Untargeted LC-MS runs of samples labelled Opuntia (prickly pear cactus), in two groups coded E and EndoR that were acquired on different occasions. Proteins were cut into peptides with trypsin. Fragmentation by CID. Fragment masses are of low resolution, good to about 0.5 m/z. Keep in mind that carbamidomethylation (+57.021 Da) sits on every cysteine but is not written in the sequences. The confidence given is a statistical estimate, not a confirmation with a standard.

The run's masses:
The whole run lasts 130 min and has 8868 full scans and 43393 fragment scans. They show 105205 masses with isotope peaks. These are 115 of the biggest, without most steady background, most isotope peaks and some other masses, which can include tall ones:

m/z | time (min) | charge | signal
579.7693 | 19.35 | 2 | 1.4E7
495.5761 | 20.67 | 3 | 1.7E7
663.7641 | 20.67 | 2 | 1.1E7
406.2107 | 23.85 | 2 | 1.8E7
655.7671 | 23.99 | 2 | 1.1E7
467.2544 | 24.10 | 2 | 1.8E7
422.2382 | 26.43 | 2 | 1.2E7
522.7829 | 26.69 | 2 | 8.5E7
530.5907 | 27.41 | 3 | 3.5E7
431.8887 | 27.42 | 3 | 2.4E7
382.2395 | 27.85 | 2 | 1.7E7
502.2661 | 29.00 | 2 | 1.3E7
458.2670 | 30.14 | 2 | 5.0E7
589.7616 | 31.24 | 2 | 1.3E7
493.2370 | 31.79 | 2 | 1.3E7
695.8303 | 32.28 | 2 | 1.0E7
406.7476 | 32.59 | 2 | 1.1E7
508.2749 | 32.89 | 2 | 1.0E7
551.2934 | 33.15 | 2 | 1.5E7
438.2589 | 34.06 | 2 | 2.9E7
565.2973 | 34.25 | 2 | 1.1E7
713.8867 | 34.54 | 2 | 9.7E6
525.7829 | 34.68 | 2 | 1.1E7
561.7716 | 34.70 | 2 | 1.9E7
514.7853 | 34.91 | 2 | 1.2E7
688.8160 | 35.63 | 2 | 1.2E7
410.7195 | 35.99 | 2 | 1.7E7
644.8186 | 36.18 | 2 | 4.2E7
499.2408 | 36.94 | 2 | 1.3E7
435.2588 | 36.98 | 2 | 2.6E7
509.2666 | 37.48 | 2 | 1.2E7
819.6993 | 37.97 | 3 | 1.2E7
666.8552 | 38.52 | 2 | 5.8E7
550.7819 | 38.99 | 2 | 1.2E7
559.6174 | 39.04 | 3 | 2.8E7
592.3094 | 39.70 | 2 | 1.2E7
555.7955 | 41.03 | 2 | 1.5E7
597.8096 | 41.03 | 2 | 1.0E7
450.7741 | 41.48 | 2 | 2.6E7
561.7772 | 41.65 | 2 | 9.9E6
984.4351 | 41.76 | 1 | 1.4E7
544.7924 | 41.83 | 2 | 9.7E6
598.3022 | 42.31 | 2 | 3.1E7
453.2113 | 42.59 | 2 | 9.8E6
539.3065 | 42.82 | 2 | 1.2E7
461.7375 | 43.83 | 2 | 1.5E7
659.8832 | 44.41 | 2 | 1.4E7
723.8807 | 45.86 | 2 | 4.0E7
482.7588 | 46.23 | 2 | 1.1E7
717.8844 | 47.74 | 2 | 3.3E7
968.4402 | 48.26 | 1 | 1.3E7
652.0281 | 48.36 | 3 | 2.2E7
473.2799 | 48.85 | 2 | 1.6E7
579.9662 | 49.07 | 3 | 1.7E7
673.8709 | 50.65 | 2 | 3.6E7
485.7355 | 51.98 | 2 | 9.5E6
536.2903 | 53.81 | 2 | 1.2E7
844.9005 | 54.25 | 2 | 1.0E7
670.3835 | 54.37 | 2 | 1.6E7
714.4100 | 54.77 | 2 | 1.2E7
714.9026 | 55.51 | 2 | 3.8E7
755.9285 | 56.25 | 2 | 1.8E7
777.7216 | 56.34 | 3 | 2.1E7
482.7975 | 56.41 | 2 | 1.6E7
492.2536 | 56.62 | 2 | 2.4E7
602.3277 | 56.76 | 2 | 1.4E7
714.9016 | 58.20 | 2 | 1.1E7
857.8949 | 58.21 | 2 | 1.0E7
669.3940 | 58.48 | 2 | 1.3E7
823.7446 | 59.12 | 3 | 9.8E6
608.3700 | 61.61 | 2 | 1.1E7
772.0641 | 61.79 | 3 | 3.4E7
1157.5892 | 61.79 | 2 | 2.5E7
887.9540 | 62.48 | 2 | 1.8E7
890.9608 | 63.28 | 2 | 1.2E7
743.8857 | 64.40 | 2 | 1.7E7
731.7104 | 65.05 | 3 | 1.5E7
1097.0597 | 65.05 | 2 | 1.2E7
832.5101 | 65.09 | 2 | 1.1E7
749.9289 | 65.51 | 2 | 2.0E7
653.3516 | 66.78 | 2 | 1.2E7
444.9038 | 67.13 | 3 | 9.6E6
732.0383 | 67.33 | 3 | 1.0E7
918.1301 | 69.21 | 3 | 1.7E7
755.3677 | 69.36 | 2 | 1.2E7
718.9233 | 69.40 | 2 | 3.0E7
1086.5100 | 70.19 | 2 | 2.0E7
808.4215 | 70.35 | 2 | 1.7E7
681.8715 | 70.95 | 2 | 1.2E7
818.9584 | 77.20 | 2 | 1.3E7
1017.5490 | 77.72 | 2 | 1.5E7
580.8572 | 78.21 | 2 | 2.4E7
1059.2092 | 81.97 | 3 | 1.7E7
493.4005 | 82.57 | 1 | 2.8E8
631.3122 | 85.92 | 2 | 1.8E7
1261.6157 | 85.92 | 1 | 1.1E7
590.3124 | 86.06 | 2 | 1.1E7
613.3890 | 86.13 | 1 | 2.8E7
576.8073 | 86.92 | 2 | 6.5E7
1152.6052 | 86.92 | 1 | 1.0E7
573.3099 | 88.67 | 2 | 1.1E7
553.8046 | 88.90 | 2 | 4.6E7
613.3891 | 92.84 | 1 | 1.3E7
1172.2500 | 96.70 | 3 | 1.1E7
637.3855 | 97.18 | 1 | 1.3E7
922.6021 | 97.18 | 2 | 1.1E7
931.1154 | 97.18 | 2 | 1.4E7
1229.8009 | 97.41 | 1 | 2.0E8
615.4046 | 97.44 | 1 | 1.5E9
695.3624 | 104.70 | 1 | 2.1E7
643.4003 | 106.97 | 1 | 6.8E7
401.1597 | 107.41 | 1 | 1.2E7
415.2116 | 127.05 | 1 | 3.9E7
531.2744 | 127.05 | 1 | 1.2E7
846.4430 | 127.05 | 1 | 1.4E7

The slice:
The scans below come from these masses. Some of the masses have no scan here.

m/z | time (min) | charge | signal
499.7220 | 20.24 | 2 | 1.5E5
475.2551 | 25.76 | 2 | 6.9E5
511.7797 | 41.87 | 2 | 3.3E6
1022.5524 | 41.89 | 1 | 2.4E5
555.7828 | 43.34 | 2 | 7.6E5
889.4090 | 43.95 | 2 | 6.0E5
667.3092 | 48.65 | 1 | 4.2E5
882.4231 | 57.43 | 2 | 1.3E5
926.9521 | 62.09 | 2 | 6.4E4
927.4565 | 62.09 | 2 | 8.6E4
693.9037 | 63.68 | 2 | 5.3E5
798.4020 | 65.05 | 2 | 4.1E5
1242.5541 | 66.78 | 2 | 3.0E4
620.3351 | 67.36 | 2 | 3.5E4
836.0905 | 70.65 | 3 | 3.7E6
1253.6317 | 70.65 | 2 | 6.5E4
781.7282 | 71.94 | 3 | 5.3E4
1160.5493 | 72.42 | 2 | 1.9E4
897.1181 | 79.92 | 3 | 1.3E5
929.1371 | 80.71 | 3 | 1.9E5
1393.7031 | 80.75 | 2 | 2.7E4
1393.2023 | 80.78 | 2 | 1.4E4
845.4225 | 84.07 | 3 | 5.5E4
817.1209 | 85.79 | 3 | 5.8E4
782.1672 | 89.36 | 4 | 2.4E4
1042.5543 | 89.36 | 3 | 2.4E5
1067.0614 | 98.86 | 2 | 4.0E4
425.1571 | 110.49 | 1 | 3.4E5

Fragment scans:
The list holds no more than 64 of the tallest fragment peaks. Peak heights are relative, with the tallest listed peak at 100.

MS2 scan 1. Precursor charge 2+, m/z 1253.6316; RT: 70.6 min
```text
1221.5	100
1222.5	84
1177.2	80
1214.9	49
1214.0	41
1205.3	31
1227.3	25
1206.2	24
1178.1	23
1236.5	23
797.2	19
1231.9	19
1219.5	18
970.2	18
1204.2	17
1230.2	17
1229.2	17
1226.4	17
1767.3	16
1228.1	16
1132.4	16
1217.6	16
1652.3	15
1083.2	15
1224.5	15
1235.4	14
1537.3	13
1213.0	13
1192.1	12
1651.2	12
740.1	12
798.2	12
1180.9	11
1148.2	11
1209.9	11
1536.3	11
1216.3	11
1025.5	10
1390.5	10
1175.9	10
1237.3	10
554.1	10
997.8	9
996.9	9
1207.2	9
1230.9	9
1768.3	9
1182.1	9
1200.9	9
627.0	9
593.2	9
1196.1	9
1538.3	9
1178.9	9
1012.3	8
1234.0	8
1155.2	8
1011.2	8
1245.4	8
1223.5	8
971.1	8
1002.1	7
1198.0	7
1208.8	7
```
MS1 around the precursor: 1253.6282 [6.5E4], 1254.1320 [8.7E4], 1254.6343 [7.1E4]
Peaks accounted for: y(13) at 1537.3; y(14) +D at 1652.3; y(15) or b(16) at 1767.3; y(13) 13C at 1538.3
Candidate sequences:
- VIEGDLLDDYQSM[+15.9949]TIGFHVIPK | very strong

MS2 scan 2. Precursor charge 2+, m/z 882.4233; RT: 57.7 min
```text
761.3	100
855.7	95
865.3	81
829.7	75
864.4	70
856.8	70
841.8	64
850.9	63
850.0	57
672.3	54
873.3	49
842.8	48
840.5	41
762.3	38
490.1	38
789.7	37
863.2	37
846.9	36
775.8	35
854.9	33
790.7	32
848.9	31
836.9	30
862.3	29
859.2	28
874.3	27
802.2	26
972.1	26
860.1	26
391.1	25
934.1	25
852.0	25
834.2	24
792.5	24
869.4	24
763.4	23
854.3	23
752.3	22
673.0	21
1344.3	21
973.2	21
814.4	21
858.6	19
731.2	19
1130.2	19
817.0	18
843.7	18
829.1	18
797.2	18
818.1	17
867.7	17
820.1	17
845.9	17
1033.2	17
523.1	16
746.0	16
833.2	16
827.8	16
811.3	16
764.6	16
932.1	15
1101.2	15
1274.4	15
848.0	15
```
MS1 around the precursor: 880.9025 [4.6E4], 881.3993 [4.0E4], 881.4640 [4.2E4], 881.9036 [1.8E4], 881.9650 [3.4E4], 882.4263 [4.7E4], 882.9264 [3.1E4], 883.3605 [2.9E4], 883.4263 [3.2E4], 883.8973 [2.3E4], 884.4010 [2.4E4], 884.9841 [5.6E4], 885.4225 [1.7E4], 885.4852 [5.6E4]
Peaks accounted for: y(3) +EDK at 391.1; y(4) +V at 490.1; y(6) +QI at 731.2; y(13)^2 at 761.3; b(7) at 792.5; parent-H2O^2 at 873.3
Candidate sequences:
- LETGM[+15.9949]DELQQIVEDK | very strong

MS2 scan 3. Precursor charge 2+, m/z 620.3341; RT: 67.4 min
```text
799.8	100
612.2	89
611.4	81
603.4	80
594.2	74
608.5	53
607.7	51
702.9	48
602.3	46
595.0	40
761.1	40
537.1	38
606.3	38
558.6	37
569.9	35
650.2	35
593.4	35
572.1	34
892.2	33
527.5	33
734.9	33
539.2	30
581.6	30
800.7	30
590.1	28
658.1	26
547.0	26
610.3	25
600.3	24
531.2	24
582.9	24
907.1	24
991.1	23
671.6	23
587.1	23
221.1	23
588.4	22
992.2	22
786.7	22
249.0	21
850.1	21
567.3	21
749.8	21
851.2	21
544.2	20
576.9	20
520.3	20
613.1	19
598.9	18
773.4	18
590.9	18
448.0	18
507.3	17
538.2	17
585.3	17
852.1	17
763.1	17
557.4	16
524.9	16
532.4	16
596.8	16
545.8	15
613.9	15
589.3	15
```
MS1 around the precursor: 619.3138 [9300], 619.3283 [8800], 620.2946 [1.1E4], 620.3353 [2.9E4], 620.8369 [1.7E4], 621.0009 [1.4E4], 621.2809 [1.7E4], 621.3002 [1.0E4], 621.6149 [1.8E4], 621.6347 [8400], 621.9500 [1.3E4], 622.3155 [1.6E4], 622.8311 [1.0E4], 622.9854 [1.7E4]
Peaks accounted for: y(4) at 537.1; y(5) +I at 650.2; y(6) +I at 763.1; y(7) +E at 892.2; y(9)^2 +FV at 569.9; b(2) +TF at 249.0; b(5) +VEI at 590.1; b(7) +IF at 850.1; b(5)-H2O at 572.1; a(2) at 221.1; parent-H2O^2 at 611.4; y(4) 13C at 538.2
Candidate sequences:
- TFVEIIFENK | very strong

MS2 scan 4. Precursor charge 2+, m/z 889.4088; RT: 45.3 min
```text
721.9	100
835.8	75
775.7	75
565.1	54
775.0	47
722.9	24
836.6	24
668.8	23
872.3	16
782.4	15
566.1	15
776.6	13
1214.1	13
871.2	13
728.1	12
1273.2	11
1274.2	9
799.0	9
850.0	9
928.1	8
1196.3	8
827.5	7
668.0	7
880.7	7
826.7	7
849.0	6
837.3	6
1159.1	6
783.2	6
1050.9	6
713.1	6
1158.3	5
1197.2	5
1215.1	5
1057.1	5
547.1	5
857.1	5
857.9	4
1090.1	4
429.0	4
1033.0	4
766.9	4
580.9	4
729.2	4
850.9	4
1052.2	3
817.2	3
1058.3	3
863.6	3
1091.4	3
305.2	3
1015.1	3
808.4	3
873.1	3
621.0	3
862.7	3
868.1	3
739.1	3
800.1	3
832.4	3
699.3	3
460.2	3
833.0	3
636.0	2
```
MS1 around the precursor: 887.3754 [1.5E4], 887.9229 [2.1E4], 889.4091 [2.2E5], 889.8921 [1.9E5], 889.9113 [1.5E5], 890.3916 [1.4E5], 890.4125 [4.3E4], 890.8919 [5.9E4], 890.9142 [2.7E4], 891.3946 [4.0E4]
Peaks accounted for: none made
Candidate sequences: not identified

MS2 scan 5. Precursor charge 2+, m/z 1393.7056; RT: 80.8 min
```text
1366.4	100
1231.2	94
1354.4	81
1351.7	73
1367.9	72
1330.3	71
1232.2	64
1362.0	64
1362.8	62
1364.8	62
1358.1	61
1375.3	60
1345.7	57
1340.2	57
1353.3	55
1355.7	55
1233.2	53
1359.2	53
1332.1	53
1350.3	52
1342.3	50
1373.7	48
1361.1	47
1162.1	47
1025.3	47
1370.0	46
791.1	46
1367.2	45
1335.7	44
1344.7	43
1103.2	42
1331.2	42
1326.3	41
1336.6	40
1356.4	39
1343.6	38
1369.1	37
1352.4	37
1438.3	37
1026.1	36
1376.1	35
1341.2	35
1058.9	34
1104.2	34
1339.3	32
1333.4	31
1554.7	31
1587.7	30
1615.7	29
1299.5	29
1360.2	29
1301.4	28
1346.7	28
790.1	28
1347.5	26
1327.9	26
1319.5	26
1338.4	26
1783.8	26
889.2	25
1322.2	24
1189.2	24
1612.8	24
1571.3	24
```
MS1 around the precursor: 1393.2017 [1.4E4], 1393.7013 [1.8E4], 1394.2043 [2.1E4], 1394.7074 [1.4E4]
Peaks accounted for: y(6) at 790.1; y(7) +V at 889.2; y(9) +DV at 1103.2; y(11) +GA at 1231.2; y(12) +V at 1330.3; b(12) at 1342.3; b(14) +IV at 1554.7; y(24)-H2O^2 at 1319.5; b(9)-H2O at 1025.3; y(9) 13C at 1104.2; y(11) 13C at 1232.2; y(12) 13C at 1331.2
Candidate sequences:
- EAM[+15.9949]NILQNLQGNIVGADVVEFNPQR at M+1 | very weak
- NPKLFVFGNSYADTGNMKPTALSWK | very weak

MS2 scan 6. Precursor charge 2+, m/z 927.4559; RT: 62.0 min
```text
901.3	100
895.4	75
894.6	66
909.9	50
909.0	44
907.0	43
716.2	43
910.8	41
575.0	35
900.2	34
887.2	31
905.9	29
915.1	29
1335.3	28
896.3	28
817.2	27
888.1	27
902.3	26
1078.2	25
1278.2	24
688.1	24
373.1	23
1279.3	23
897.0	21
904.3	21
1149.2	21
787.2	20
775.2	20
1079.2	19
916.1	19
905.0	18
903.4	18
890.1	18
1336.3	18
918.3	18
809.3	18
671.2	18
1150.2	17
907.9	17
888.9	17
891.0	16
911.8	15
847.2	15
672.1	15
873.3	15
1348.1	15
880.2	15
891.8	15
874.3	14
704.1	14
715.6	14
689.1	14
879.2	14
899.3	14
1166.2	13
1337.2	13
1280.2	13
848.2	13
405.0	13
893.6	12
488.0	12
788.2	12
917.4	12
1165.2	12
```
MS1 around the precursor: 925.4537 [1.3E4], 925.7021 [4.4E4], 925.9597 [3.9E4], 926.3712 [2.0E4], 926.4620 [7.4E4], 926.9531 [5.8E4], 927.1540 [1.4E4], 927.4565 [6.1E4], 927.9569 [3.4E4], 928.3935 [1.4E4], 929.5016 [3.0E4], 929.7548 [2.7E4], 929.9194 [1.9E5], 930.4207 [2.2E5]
Peaks accounted for: y(3) +PEK at 373.1; y(4) +D at 488.0; y(6) +LS at 688.1; y(7) +V at 787.2; y(8) +Q at 915.1; y(9) +Y at 1078.2; y(10) +A at 1149.2; y(12) +GE at 1335.3; b(3) +FQE at 405.0; b(6) +LGE at 704.1; b(7) +A at 775.2; b(10) +YQV at 1165.2; y(5) or b(5) at 575.0; y(11) or b(11) at 1278.2; y(6) 13C at 689.1; y(7) 13C at 788.2; y(8) 13C at 916.1; y(9) 13C at 1079.2; y(10) 13C at 1150.2; y(12) 13C at 1336.3
Candidate sequences:
- FQELGEAYQVLSDPEK at M+1 | very strong

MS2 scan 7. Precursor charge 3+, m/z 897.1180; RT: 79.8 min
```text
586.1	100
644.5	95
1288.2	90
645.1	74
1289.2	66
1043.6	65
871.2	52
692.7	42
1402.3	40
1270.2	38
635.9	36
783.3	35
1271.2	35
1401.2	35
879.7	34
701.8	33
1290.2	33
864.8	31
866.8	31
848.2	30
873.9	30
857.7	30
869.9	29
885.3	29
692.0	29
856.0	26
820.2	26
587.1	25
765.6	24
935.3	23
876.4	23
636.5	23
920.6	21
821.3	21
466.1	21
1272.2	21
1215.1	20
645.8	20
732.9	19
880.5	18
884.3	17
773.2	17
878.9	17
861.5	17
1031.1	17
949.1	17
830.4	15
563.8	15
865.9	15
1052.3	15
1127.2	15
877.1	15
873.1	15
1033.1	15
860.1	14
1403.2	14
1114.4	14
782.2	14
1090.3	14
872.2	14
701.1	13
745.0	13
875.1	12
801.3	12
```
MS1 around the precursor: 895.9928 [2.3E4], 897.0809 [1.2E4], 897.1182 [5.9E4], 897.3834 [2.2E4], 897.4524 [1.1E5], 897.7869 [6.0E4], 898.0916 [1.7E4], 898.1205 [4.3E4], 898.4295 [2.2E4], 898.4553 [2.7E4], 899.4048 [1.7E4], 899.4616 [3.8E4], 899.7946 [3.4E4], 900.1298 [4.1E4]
Peaks accounted for: y(7) at 732.9; y(8) +S at 820.2; y(9) +E at 949.1; y(14)^2 at 745.0; y(15)^2 +G at 773.2; y(17)^2 +SL at 873.1; b(10) at 1031.1; b(13)^2 +LGS at 644.5; b(17)^2 at 871.2; b(18)^2 +E at 935.3; y(6) or b(5) at 586.1; b(14)-H2O^2 or y(13)-H2O^2 at 692.0; y(21)^2 or b(20)^2 at 1052.3; y(24)^2 or b(23)^2 at 1215.1; y(12) or b(13) at 1288.2; y(13) or b(14) at 1401.2
Candidate sequences:
- YPLLVDADGSLGSLPNQESFPDLGGK | strong

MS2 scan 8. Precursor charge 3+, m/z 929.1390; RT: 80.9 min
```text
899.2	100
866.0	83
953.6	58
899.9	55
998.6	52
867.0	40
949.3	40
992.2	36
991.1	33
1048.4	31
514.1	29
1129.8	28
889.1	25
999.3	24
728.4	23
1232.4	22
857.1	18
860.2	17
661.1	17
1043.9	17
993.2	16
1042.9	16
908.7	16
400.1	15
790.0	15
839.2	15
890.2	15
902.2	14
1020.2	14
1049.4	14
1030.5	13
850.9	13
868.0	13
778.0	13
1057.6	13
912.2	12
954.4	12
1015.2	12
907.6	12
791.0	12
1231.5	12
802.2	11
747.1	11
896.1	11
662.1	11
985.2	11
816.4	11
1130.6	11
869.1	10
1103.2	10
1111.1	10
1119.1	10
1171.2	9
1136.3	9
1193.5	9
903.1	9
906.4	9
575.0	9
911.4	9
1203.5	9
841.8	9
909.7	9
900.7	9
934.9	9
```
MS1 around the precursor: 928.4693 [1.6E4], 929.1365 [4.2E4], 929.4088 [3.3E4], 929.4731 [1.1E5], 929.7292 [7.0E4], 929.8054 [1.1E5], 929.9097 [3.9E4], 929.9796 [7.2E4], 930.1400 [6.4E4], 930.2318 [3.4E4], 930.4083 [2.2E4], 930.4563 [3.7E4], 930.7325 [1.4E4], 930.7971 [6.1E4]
Peaks accounted for: y(3) +PQR at 400.1; y(4) +N at 514.1; y(5) +F at 661.1; y(6) +E at 790.0; y(7) +V at 889.1; y(9) +DV at 1103.2; y(11) +GA at 1231.5; y(18)^2 at 985.2; b(5) at 575.0; b(13)^2 at 728.4; b(14)^2 +V at 778.0; b(16)^2 +GA at 841.8; b(17)^2 +D at 899.2; b(18)^2 +V at 949.3; b(19)^2 +V at 998.6; b(21)^2 +EF at 1136.3; b(22)^2 +N at 1193.5; b(8)-H2O at 912.2; y(7) 13C at 890.2
Candidate sequences:
- EAM[+15.9949]NILQNLQGNIVGADVVEFNPQR | strong

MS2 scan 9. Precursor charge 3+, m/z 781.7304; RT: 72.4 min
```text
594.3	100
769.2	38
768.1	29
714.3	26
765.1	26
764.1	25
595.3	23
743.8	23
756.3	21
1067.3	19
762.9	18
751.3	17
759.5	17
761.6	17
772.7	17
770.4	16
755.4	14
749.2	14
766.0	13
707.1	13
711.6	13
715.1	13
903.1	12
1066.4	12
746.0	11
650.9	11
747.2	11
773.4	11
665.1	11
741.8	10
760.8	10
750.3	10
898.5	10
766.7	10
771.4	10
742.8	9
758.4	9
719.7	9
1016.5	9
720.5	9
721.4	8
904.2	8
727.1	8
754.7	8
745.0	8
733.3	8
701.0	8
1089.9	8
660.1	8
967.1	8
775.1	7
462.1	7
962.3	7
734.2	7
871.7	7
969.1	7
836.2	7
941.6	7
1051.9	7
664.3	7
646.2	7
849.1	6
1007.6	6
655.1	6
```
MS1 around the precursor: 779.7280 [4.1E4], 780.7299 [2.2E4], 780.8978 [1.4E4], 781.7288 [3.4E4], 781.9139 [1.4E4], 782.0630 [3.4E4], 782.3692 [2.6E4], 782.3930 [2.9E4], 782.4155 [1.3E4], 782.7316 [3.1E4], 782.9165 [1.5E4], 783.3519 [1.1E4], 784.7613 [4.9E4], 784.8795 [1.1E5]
Peaks accounted for: y(4) at 462.1; y(9) at 1016.5; b(11)^2 at 664.3; b(16)^2 at 941.6
Candidate sequences:
- NPPTHPPYFEM[+15.9949]IQEAITTLK | strong

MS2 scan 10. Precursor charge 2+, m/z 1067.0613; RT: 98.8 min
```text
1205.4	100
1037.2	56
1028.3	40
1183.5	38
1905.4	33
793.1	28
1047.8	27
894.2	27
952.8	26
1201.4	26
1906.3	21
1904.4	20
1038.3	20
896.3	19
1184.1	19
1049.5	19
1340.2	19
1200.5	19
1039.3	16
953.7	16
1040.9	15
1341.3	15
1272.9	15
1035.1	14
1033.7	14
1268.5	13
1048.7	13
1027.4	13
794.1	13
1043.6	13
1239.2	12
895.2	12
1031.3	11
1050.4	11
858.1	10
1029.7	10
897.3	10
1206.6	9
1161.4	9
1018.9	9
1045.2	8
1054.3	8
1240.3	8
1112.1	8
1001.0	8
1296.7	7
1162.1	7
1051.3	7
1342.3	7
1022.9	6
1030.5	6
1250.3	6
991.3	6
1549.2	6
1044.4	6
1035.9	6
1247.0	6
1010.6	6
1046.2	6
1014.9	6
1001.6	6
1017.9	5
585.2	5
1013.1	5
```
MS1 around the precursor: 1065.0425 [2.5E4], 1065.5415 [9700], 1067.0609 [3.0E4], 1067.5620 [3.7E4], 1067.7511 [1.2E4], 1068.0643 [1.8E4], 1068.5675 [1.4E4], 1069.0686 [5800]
Peaks accounted for: none made
Candidate sequences: no confident match

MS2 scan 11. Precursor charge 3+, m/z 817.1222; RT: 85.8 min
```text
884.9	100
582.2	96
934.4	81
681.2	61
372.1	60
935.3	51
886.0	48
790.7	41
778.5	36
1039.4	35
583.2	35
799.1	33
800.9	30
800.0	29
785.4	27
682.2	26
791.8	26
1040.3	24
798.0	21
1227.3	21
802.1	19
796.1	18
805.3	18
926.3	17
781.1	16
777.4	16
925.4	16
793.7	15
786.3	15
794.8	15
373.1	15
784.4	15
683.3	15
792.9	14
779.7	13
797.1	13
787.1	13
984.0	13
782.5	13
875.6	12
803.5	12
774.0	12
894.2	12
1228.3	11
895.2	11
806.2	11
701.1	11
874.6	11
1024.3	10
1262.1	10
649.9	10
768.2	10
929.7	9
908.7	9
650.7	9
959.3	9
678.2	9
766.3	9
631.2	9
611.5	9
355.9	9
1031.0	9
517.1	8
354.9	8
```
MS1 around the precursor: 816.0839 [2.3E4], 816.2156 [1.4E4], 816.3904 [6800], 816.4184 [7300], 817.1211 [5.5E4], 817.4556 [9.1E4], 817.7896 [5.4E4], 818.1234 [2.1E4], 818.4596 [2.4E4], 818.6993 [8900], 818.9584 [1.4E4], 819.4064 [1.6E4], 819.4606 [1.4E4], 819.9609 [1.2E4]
Peaks accounted for: y(4) at 372.1; y(6) +PI at 582.2; y(7) +V at 681.2; y(9) +NV at 894.2; y(12)^2 +AQE at 611.5; b(5) at 517.1; b(7) +AL at 701.1; b(12)^2 at 649.9; b(14)^2 +QE at 778.5; b(16)^2 +NV at 884.9; b(17)^2 +V at 934.4; b(19)^2 +PI at 1039.4; b(17)-H2O^2 at 925.4; y(4) 13C at 373.1; y(6) 13C at 583.2; y(7) 13C at 682.2
Candidate sequences:
- TSTQVALNWLIAQENVVPIPGAK | strong

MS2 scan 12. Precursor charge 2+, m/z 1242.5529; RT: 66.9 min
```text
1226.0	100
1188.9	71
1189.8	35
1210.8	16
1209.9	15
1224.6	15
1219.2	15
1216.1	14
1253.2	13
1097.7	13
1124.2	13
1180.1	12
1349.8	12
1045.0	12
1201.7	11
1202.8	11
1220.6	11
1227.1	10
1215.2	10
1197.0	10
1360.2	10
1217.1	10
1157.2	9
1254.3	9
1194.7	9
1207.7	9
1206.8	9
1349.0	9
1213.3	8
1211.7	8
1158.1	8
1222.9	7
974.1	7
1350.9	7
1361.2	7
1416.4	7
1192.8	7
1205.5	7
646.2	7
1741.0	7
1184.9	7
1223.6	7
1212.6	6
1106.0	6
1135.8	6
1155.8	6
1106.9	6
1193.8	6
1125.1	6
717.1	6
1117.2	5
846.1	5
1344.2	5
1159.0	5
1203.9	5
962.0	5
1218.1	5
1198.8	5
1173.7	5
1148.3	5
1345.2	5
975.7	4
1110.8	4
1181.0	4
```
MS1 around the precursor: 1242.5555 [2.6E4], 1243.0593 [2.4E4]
Peaks accounted for: y(5) at 646.2
Candidate sequences:
- GDLDLTEGCYP[+15.9949]CIQEATQEIR | weak

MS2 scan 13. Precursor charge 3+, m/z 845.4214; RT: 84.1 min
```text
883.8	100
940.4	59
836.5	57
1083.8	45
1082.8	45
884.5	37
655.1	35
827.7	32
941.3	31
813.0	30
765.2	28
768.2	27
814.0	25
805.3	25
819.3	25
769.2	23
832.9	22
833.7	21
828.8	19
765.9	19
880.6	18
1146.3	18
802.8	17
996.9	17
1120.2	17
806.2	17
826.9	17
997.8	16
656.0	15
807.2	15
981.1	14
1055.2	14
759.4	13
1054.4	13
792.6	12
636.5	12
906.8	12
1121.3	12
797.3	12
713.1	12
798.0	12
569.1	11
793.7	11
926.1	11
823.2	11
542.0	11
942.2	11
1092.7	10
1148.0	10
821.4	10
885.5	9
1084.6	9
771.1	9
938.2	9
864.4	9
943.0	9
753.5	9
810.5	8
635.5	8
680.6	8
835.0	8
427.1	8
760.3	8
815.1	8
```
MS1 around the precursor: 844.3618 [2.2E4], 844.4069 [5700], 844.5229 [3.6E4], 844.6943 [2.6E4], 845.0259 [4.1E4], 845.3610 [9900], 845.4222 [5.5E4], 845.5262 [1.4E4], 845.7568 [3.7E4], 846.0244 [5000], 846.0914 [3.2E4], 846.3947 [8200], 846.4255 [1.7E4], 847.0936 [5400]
Peaks accounted for: y(7) at 797.3; y(15)^2 at 883.8; y(16)^2 +L at 940.4; y(17)^2 +L at 996.9; y(18)^2 +D at 1054.4; y(19)^2 +G at 1082.8; b(4) at 427.1; b(5) +D at 542.0; b(6) +L at 655.1; b(7) +L at 768.2; b(6) 13C at 656.0
Candidate sequences:
- [+27.9949]-VIEGDLLDDYQSM[+15.9949]TIGFHVIPK | very weak

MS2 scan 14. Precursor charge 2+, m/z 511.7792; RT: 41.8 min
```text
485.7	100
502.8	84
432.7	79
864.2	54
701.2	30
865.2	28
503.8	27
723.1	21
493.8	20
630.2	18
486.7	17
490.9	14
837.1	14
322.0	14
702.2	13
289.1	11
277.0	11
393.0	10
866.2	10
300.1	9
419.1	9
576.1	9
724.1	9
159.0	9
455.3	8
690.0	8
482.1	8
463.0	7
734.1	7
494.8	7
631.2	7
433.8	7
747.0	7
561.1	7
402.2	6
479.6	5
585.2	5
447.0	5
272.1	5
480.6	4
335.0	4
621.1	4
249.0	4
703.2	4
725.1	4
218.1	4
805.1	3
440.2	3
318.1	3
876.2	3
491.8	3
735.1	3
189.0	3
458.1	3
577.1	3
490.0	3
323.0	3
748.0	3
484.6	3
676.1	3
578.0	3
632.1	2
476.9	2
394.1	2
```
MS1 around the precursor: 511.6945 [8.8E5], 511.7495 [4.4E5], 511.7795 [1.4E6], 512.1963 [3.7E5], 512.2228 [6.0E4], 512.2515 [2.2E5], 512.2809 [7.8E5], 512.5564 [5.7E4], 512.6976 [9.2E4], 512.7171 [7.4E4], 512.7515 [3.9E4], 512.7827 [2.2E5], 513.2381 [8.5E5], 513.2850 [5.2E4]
Peaks accounted for: y(2) +AK at 218.1; y(3) +A at 289.1; y(4) +I at 402.2; y(6) +DL at 630.2; y(7) +A at 701.2; y(8) +Y at 864.2; y(8)^2 at 432.7; b(2) +SA at 159.0; b(3) +Y at 322.0; b(4) +A at 393.0; b(6) +DL at 621.1; y(3)-NH3 at 272.1; b(5)-H2O at 490.0; parent-H2O^2 at 502.8; b(4) 13C at 394.1; y(6) 13C at 631.2; y(7) 13C at 702.2; y(8) 13C at 865.2
Candidate sequences:
- SAYADLIAAK | very strong

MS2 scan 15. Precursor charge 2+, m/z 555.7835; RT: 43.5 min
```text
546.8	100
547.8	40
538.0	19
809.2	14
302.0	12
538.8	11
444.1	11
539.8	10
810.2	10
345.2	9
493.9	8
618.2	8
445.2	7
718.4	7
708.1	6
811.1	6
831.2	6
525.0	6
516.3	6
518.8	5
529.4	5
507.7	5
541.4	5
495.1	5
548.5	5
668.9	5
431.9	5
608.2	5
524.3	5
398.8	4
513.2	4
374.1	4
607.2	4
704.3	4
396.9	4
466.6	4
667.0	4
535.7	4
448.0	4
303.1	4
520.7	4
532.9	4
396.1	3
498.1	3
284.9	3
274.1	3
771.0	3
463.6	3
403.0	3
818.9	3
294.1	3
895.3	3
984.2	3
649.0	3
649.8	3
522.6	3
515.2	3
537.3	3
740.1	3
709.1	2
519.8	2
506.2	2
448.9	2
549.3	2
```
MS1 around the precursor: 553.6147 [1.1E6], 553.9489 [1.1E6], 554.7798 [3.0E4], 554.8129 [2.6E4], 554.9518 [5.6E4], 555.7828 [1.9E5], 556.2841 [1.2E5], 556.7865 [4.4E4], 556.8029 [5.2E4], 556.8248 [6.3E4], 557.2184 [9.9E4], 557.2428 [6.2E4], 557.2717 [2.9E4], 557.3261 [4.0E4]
Peaks accounted for: y(3) +AVR at 345.2; y(4) +V at 444.1; y(5) +Y at 607.2; y(7) +TT at 809.2; b(2) +WD at 302.0; b(3) +T at 403.0; b(5) +TY at 667.0; parent-H2O^2 at 546.8; y(7) 13C at 810.2
Candidate sequences:
- WDTTYVAVR | very strong

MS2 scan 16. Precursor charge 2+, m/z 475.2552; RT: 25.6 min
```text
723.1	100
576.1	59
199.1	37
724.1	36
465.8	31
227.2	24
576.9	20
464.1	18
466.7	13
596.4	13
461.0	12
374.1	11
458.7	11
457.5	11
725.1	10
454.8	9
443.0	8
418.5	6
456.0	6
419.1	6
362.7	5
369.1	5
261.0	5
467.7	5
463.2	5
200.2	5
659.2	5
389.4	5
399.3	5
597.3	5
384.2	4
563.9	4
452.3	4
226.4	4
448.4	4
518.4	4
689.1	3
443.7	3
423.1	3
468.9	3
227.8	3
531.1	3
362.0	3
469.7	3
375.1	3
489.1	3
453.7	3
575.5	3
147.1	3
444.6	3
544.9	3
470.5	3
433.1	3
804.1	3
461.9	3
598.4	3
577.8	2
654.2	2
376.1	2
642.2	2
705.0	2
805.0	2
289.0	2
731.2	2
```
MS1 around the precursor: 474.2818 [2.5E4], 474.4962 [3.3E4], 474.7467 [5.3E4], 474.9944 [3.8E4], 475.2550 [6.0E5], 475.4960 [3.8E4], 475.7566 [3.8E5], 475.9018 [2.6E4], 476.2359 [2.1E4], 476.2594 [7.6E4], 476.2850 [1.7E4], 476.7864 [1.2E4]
Peaks accounted for: y(1) +K at 147.1; y(2) +N at 261.0; y(5) +DSI at 576.1; y(6) +M[+15.9949] at 723.1; b(2) +LI at 227.2; b(4) +M[+15.9949]D at 489.1; b(6) +SI at 689.1; a(2) at 199.1; b(3) or y(3) at 374.1; parent-H2O^2 at 465.8; y(6) 13C at 724.1
Candidate sequences:
- LIM[+15.9949]DSINK | very strong

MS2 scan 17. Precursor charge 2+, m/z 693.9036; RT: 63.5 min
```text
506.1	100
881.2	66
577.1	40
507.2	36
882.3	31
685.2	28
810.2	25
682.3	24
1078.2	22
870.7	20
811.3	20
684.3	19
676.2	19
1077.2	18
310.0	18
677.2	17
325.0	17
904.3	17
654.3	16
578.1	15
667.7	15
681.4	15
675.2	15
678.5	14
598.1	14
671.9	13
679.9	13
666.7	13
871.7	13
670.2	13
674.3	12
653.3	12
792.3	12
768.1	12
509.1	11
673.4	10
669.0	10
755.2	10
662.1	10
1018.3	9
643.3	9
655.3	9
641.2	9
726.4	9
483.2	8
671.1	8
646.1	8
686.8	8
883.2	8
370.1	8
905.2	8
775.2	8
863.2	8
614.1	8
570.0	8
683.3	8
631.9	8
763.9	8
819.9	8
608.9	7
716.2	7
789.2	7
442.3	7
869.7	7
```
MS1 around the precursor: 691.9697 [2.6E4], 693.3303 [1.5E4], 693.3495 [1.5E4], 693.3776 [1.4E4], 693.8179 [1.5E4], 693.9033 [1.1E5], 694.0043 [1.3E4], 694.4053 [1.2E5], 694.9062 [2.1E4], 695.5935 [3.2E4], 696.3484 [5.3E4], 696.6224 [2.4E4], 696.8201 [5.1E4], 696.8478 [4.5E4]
Peaks accounted for: y(2) +KY at 310.0; y(4) +PV at 506.1; y(5) +A at 577.1; y(7) +VL at 789.2; y(8) +D at 904.3; y(9)^2 +L at 509.1; y(11)^2 +AQ at 608.9; b(4) at 370.1; b(5) +L at 483.2; b(6) +D at 598.1; b(8) +VL at 810.2; b(9) +A at 881.2; b(11) +PV at 1077.2; b(8)-H2O at 792.3; b(9)-H2O at 863.2; a(6) at 570.0; y(4) 13C at 507.2; y(5) 13C at 578.1; b(9) 13C at 882.3; y(8) 13C at 905.2
Candidate sequences:
- LGAQLDVLAPVKY | very strong

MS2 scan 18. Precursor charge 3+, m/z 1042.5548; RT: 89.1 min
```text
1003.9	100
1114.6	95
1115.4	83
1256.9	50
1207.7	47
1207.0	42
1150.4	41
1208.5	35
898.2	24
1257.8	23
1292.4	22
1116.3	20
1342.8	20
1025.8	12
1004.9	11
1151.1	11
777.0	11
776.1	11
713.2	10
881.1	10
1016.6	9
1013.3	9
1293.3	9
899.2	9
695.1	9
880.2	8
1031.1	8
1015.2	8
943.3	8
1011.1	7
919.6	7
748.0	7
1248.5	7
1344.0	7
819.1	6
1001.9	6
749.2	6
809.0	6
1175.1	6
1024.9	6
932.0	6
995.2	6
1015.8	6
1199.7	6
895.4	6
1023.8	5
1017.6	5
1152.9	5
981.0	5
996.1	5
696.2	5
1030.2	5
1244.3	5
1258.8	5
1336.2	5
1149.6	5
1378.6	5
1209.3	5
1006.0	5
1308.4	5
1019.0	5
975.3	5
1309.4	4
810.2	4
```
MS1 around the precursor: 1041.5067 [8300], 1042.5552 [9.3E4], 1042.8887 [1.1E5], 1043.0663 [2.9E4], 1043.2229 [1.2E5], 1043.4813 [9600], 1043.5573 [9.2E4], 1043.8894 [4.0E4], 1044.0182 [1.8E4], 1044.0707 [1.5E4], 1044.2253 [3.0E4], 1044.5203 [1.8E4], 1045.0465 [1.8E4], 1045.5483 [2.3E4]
Peaks accounted for: y(17)^2 at 943.3; y(20)^2 +PM[+15.9949]V at 1114.6; y(21)^2 +A at 1150.4; y(22)^2 +N at 1207.0; y(23)^2 +V at 1256.9; y(24)^2 +A at 1292.4; y(25)^2 +T at 1342.8
Candidate sequences:
- GELAATAVNAPM[+15.9949]VPAEVLSELKPFVELGEK | strong

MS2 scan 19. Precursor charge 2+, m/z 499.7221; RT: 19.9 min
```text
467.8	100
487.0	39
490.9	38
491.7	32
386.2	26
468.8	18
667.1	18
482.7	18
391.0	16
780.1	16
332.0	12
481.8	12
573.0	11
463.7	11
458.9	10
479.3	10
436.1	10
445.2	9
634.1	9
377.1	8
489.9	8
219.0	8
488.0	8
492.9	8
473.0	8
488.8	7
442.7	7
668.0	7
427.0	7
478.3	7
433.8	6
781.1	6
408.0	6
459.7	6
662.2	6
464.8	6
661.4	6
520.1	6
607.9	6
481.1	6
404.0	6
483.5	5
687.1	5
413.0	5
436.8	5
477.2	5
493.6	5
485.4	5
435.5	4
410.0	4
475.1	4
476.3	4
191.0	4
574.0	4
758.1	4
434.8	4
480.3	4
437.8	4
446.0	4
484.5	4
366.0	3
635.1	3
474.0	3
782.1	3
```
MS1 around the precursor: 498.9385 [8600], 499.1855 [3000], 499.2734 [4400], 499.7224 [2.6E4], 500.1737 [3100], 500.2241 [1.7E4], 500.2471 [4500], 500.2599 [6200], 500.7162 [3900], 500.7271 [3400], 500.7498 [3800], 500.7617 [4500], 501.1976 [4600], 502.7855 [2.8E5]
Peaks accounted for: y(3) +PM[+15.9949]K at 391.0; y(4) +E at 520.1; y(5) +M[+15.9949] at 667.1; y(6) +L at 780.1; b(2) +MS at 219.0; b(3) +L at 332.0; b(6)-H2O at 687.1; a(2) at 191.0; parent-H2O^2 at 490.9; y(5) 13C at 668.0; y(6) 13C at 781.1
Candidate sequences:
- MSLM[+15.9949]EPM[+15.9949]K | very strong

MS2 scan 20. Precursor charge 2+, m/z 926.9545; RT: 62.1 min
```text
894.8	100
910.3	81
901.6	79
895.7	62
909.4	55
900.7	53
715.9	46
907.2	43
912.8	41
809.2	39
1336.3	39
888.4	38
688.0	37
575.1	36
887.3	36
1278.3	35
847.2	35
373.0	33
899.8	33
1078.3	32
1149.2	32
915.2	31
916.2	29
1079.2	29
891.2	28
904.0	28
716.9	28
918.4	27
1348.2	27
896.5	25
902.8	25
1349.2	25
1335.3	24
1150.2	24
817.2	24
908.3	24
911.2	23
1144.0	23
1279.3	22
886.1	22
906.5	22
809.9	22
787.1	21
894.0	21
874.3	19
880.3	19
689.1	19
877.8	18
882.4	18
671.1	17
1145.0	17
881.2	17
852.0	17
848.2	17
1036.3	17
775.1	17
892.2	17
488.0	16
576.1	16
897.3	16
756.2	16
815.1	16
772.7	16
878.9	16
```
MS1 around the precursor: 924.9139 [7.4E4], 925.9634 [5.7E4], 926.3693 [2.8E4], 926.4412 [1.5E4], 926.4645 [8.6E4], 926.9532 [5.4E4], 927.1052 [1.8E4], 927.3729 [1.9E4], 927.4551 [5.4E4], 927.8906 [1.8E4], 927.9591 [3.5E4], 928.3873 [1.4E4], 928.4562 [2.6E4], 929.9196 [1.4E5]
Peaks accounted for: y(3) +PEK at 373.0; y(4) +D at 488.0; y(6) +LS at 688.0; y(7) +V at 787.1; y(8) +Q at 915.2; y(9) +Y at 1078.3; y(10) +A at 1149.2; y(11) +E at 1278.3; y(12) +G at 1335.3; b(7) at 775.1; y(6)-NH3 at 671.1; y(5) or b(5) at 575.1; y(6) 13C at 689.1; y(10) 13C at 1150.2; y(11) 13C at 1279.3
Candidate sequences:
- FQELGEAYQVLSDPEK | very strong

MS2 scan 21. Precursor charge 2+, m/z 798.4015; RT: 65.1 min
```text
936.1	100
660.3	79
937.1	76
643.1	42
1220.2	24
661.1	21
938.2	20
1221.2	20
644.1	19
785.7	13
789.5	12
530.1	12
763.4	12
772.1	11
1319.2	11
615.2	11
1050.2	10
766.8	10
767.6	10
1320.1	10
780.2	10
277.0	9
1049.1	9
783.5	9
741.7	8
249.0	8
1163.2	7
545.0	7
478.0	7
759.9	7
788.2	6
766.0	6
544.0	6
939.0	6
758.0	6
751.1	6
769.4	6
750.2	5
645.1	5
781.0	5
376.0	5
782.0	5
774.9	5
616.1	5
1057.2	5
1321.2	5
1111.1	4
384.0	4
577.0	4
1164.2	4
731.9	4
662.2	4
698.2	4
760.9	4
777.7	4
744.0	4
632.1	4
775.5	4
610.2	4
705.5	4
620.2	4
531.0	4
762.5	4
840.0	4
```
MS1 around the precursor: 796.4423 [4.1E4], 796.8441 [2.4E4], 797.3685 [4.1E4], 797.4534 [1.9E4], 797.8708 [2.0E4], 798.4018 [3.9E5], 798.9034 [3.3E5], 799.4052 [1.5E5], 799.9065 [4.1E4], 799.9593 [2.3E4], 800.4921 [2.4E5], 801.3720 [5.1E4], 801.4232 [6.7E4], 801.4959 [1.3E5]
Peaks accounted for: y(4) at 478.0; y(5) +V at 577.0; y(8) +PFD at 936.1; y(9) +L at 1049.1; y(10) +N at 1163.2; y(11) +G at 1220.2; y(12) +V at 1319.2; y(13)^2 +Y at 741.7; b(2) +LY at 277.0; b(3) +V at 376.0; b(5)-NH3 at 530.1; b(6)-NH3 at 643.1; a(2) at 249.0; a(6) at 632.1; b(6) or y(12)^2 at 660.3; b(5)-NH3 13C at 531.0; b(6)-NH3 13C at 644.1; y(8) 13C at 937.1; y(10) 13C at 1164.2; y(11) 13C at 1221.2; y(12) 13C at 1320.1
Candidate sequences:
- LYVGNLPFDVDSEK | very strong

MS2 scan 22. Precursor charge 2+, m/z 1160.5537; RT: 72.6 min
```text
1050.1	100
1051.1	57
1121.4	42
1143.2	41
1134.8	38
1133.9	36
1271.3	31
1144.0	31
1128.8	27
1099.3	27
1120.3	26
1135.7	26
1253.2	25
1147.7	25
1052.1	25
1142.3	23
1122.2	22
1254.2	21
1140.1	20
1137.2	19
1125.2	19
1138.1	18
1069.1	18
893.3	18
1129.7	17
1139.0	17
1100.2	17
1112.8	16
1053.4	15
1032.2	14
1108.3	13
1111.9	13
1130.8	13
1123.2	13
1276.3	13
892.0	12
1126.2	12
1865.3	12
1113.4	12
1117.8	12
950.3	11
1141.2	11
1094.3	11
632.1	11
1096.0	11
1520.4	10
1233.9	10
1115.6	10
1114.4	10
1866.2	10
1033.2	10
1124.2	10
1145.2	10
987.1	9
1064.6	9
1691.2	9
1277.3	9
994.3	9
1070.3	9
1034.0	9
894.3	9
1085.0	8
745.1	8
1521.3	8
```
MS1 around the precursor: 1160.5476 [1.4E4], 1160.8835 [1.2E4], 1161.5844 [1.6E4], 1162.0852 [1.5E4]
Peaks accounted for: y(10) at 1050.1; y(11) +P at 1147.7; b(5) at 632.1; y(10) 13C at 1051.1
Candidate sequences:
- WNYAPELLGEPSLSDSSETPK | very weak
- RIGADTGRGGVATGGDAAEM[+15.9949]AQSR | very weak

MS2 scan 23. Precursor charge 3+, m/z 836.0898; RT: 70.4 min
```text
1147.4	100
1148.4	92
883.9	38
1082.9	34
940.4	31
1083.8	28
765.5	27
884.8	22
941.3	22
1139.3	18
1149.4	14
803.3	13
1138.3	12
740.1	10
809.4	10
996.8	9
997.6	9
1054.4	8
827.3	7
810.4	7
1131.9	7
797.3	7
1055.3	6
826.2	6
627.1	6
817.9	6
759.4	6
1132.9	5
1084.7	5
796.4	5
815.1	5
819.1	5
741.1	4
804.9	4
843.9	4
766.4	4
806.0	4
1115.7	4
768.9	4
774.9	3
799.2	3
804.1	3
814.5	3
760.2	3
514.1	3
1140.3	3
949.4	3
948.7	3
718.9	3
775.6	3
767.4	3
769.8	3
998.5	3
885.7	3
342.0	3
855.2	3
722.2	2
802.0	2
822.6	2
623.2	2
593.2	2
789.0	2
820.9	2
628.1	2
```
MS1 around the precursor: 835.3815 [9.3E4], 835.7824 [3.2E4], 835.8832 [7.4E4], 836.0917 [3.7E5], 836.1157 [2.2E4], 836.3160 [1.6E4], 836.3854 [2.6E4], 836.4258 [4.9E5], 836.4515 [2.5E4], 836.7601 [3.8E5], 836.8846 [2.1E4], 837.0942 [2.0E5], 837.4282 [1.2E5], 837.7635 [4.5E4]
Peaks accounted for: y(5) at 593.2; y(7) +GF at 797.3; y(11)^2 at 623.2; y(13)^2 +YQ at 768.9; y(14)^2 +D at 826.2; y(16)^2 +LD at 940.4; y(17)^2 +L at 996.8; y(18)^2 +D at 1054.4; y(19)^2 +G at 1082.9; y(20)^2 +E at 1147.4; y(20)^3 at 765.5; y(21)^3 +I at 803.3; b(3) +VIE at 342.0; b(5) +GD at 514.1; b(6) +L at 627.1; b(20)^2 at 1131.9; y(20)-H2O^2 at 1138.3; b(7) or y(6) at 740.1; y(15)^2 or b(16)^2 at 883.9; b(6) 13C at 628.1
Candidate sequences:
- VIEGDLLDDYQSM[+15.9949]TIGFHVIPK | very strong

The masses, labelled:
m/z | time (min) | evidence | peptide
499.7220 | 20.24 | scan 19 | MSLM[+15.9949]EPM[+15.9949]K
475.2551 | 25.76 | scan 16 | LIM[+15.9949]DSINK
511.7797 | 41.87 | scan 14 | SAYADLIAAK
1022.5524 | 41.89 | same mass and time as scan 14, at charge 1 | SAYADLIAAK
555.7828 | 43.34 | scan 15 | WDTTYVAVR
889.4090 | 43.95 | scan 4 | unassigned
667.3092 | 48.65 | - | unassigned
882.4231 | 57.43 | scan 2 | LETGM[+15.9949]DELQQIVEDK
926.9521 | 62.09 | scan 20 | FQELGEAYQVLSDPEK
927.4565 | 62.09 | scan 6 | FQELGEAYQVLSDPEK at M+1
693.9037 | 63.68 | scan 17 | LGAQLDVLAPVKY
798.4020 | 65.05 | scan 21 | LYVGNLPFDVDSEK
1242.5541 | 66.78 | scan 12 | GDLDLTEGCYP[+15.9949]CIQEATQEIR (only a guess)
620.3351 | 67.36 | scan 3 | TFVEIIFENK
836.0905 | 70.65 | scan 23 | VIEGDLLDDYQSM[+15.9949]TIGFHVIPK
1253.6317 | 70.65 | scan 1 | VIEGDLLDDYQSM[+15.9949]TIGFHVIPK
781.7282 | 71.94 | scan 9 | NPPTHPPYFEM[+15.9949]IQEAITTLK
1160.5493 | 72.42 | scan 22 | WNYAPELLGEPSLSDSSETPK (only a guess)
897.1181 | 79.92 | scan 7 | YPLLVDADGSLGSLPNQESFPDLGGK
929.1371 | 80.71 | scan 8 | EAM[+15.9949]NILQNLQGNIVGADVVEFNPQR
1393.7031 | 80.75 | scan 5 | EAM[+15.9949]NILQNLQGNIVGADVVEFNPQR at M+1 (only a guess)
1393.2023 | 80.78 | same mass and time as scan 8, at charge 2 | EAM[+15.9949]NILQNLQGNIVGADVVEFNPQR
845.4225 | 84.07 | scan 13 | [+27.9949]-VIEGDLLDDYQSM[+15.9949]TIGFHVIPK (only a guess)
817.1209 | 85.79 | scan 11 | TSTQVALNWLIAQENVVPIPGAK
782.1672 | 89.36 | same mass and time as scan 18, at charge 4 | GELAATAVNAPM[+15.9949]VPAEVLSELKPFVELGEK
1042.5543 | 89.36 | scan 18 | GELAATAVNAPM[+15.9949]VPAEVLSELKPFVELGEK
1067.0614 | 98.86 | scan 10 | unassigned
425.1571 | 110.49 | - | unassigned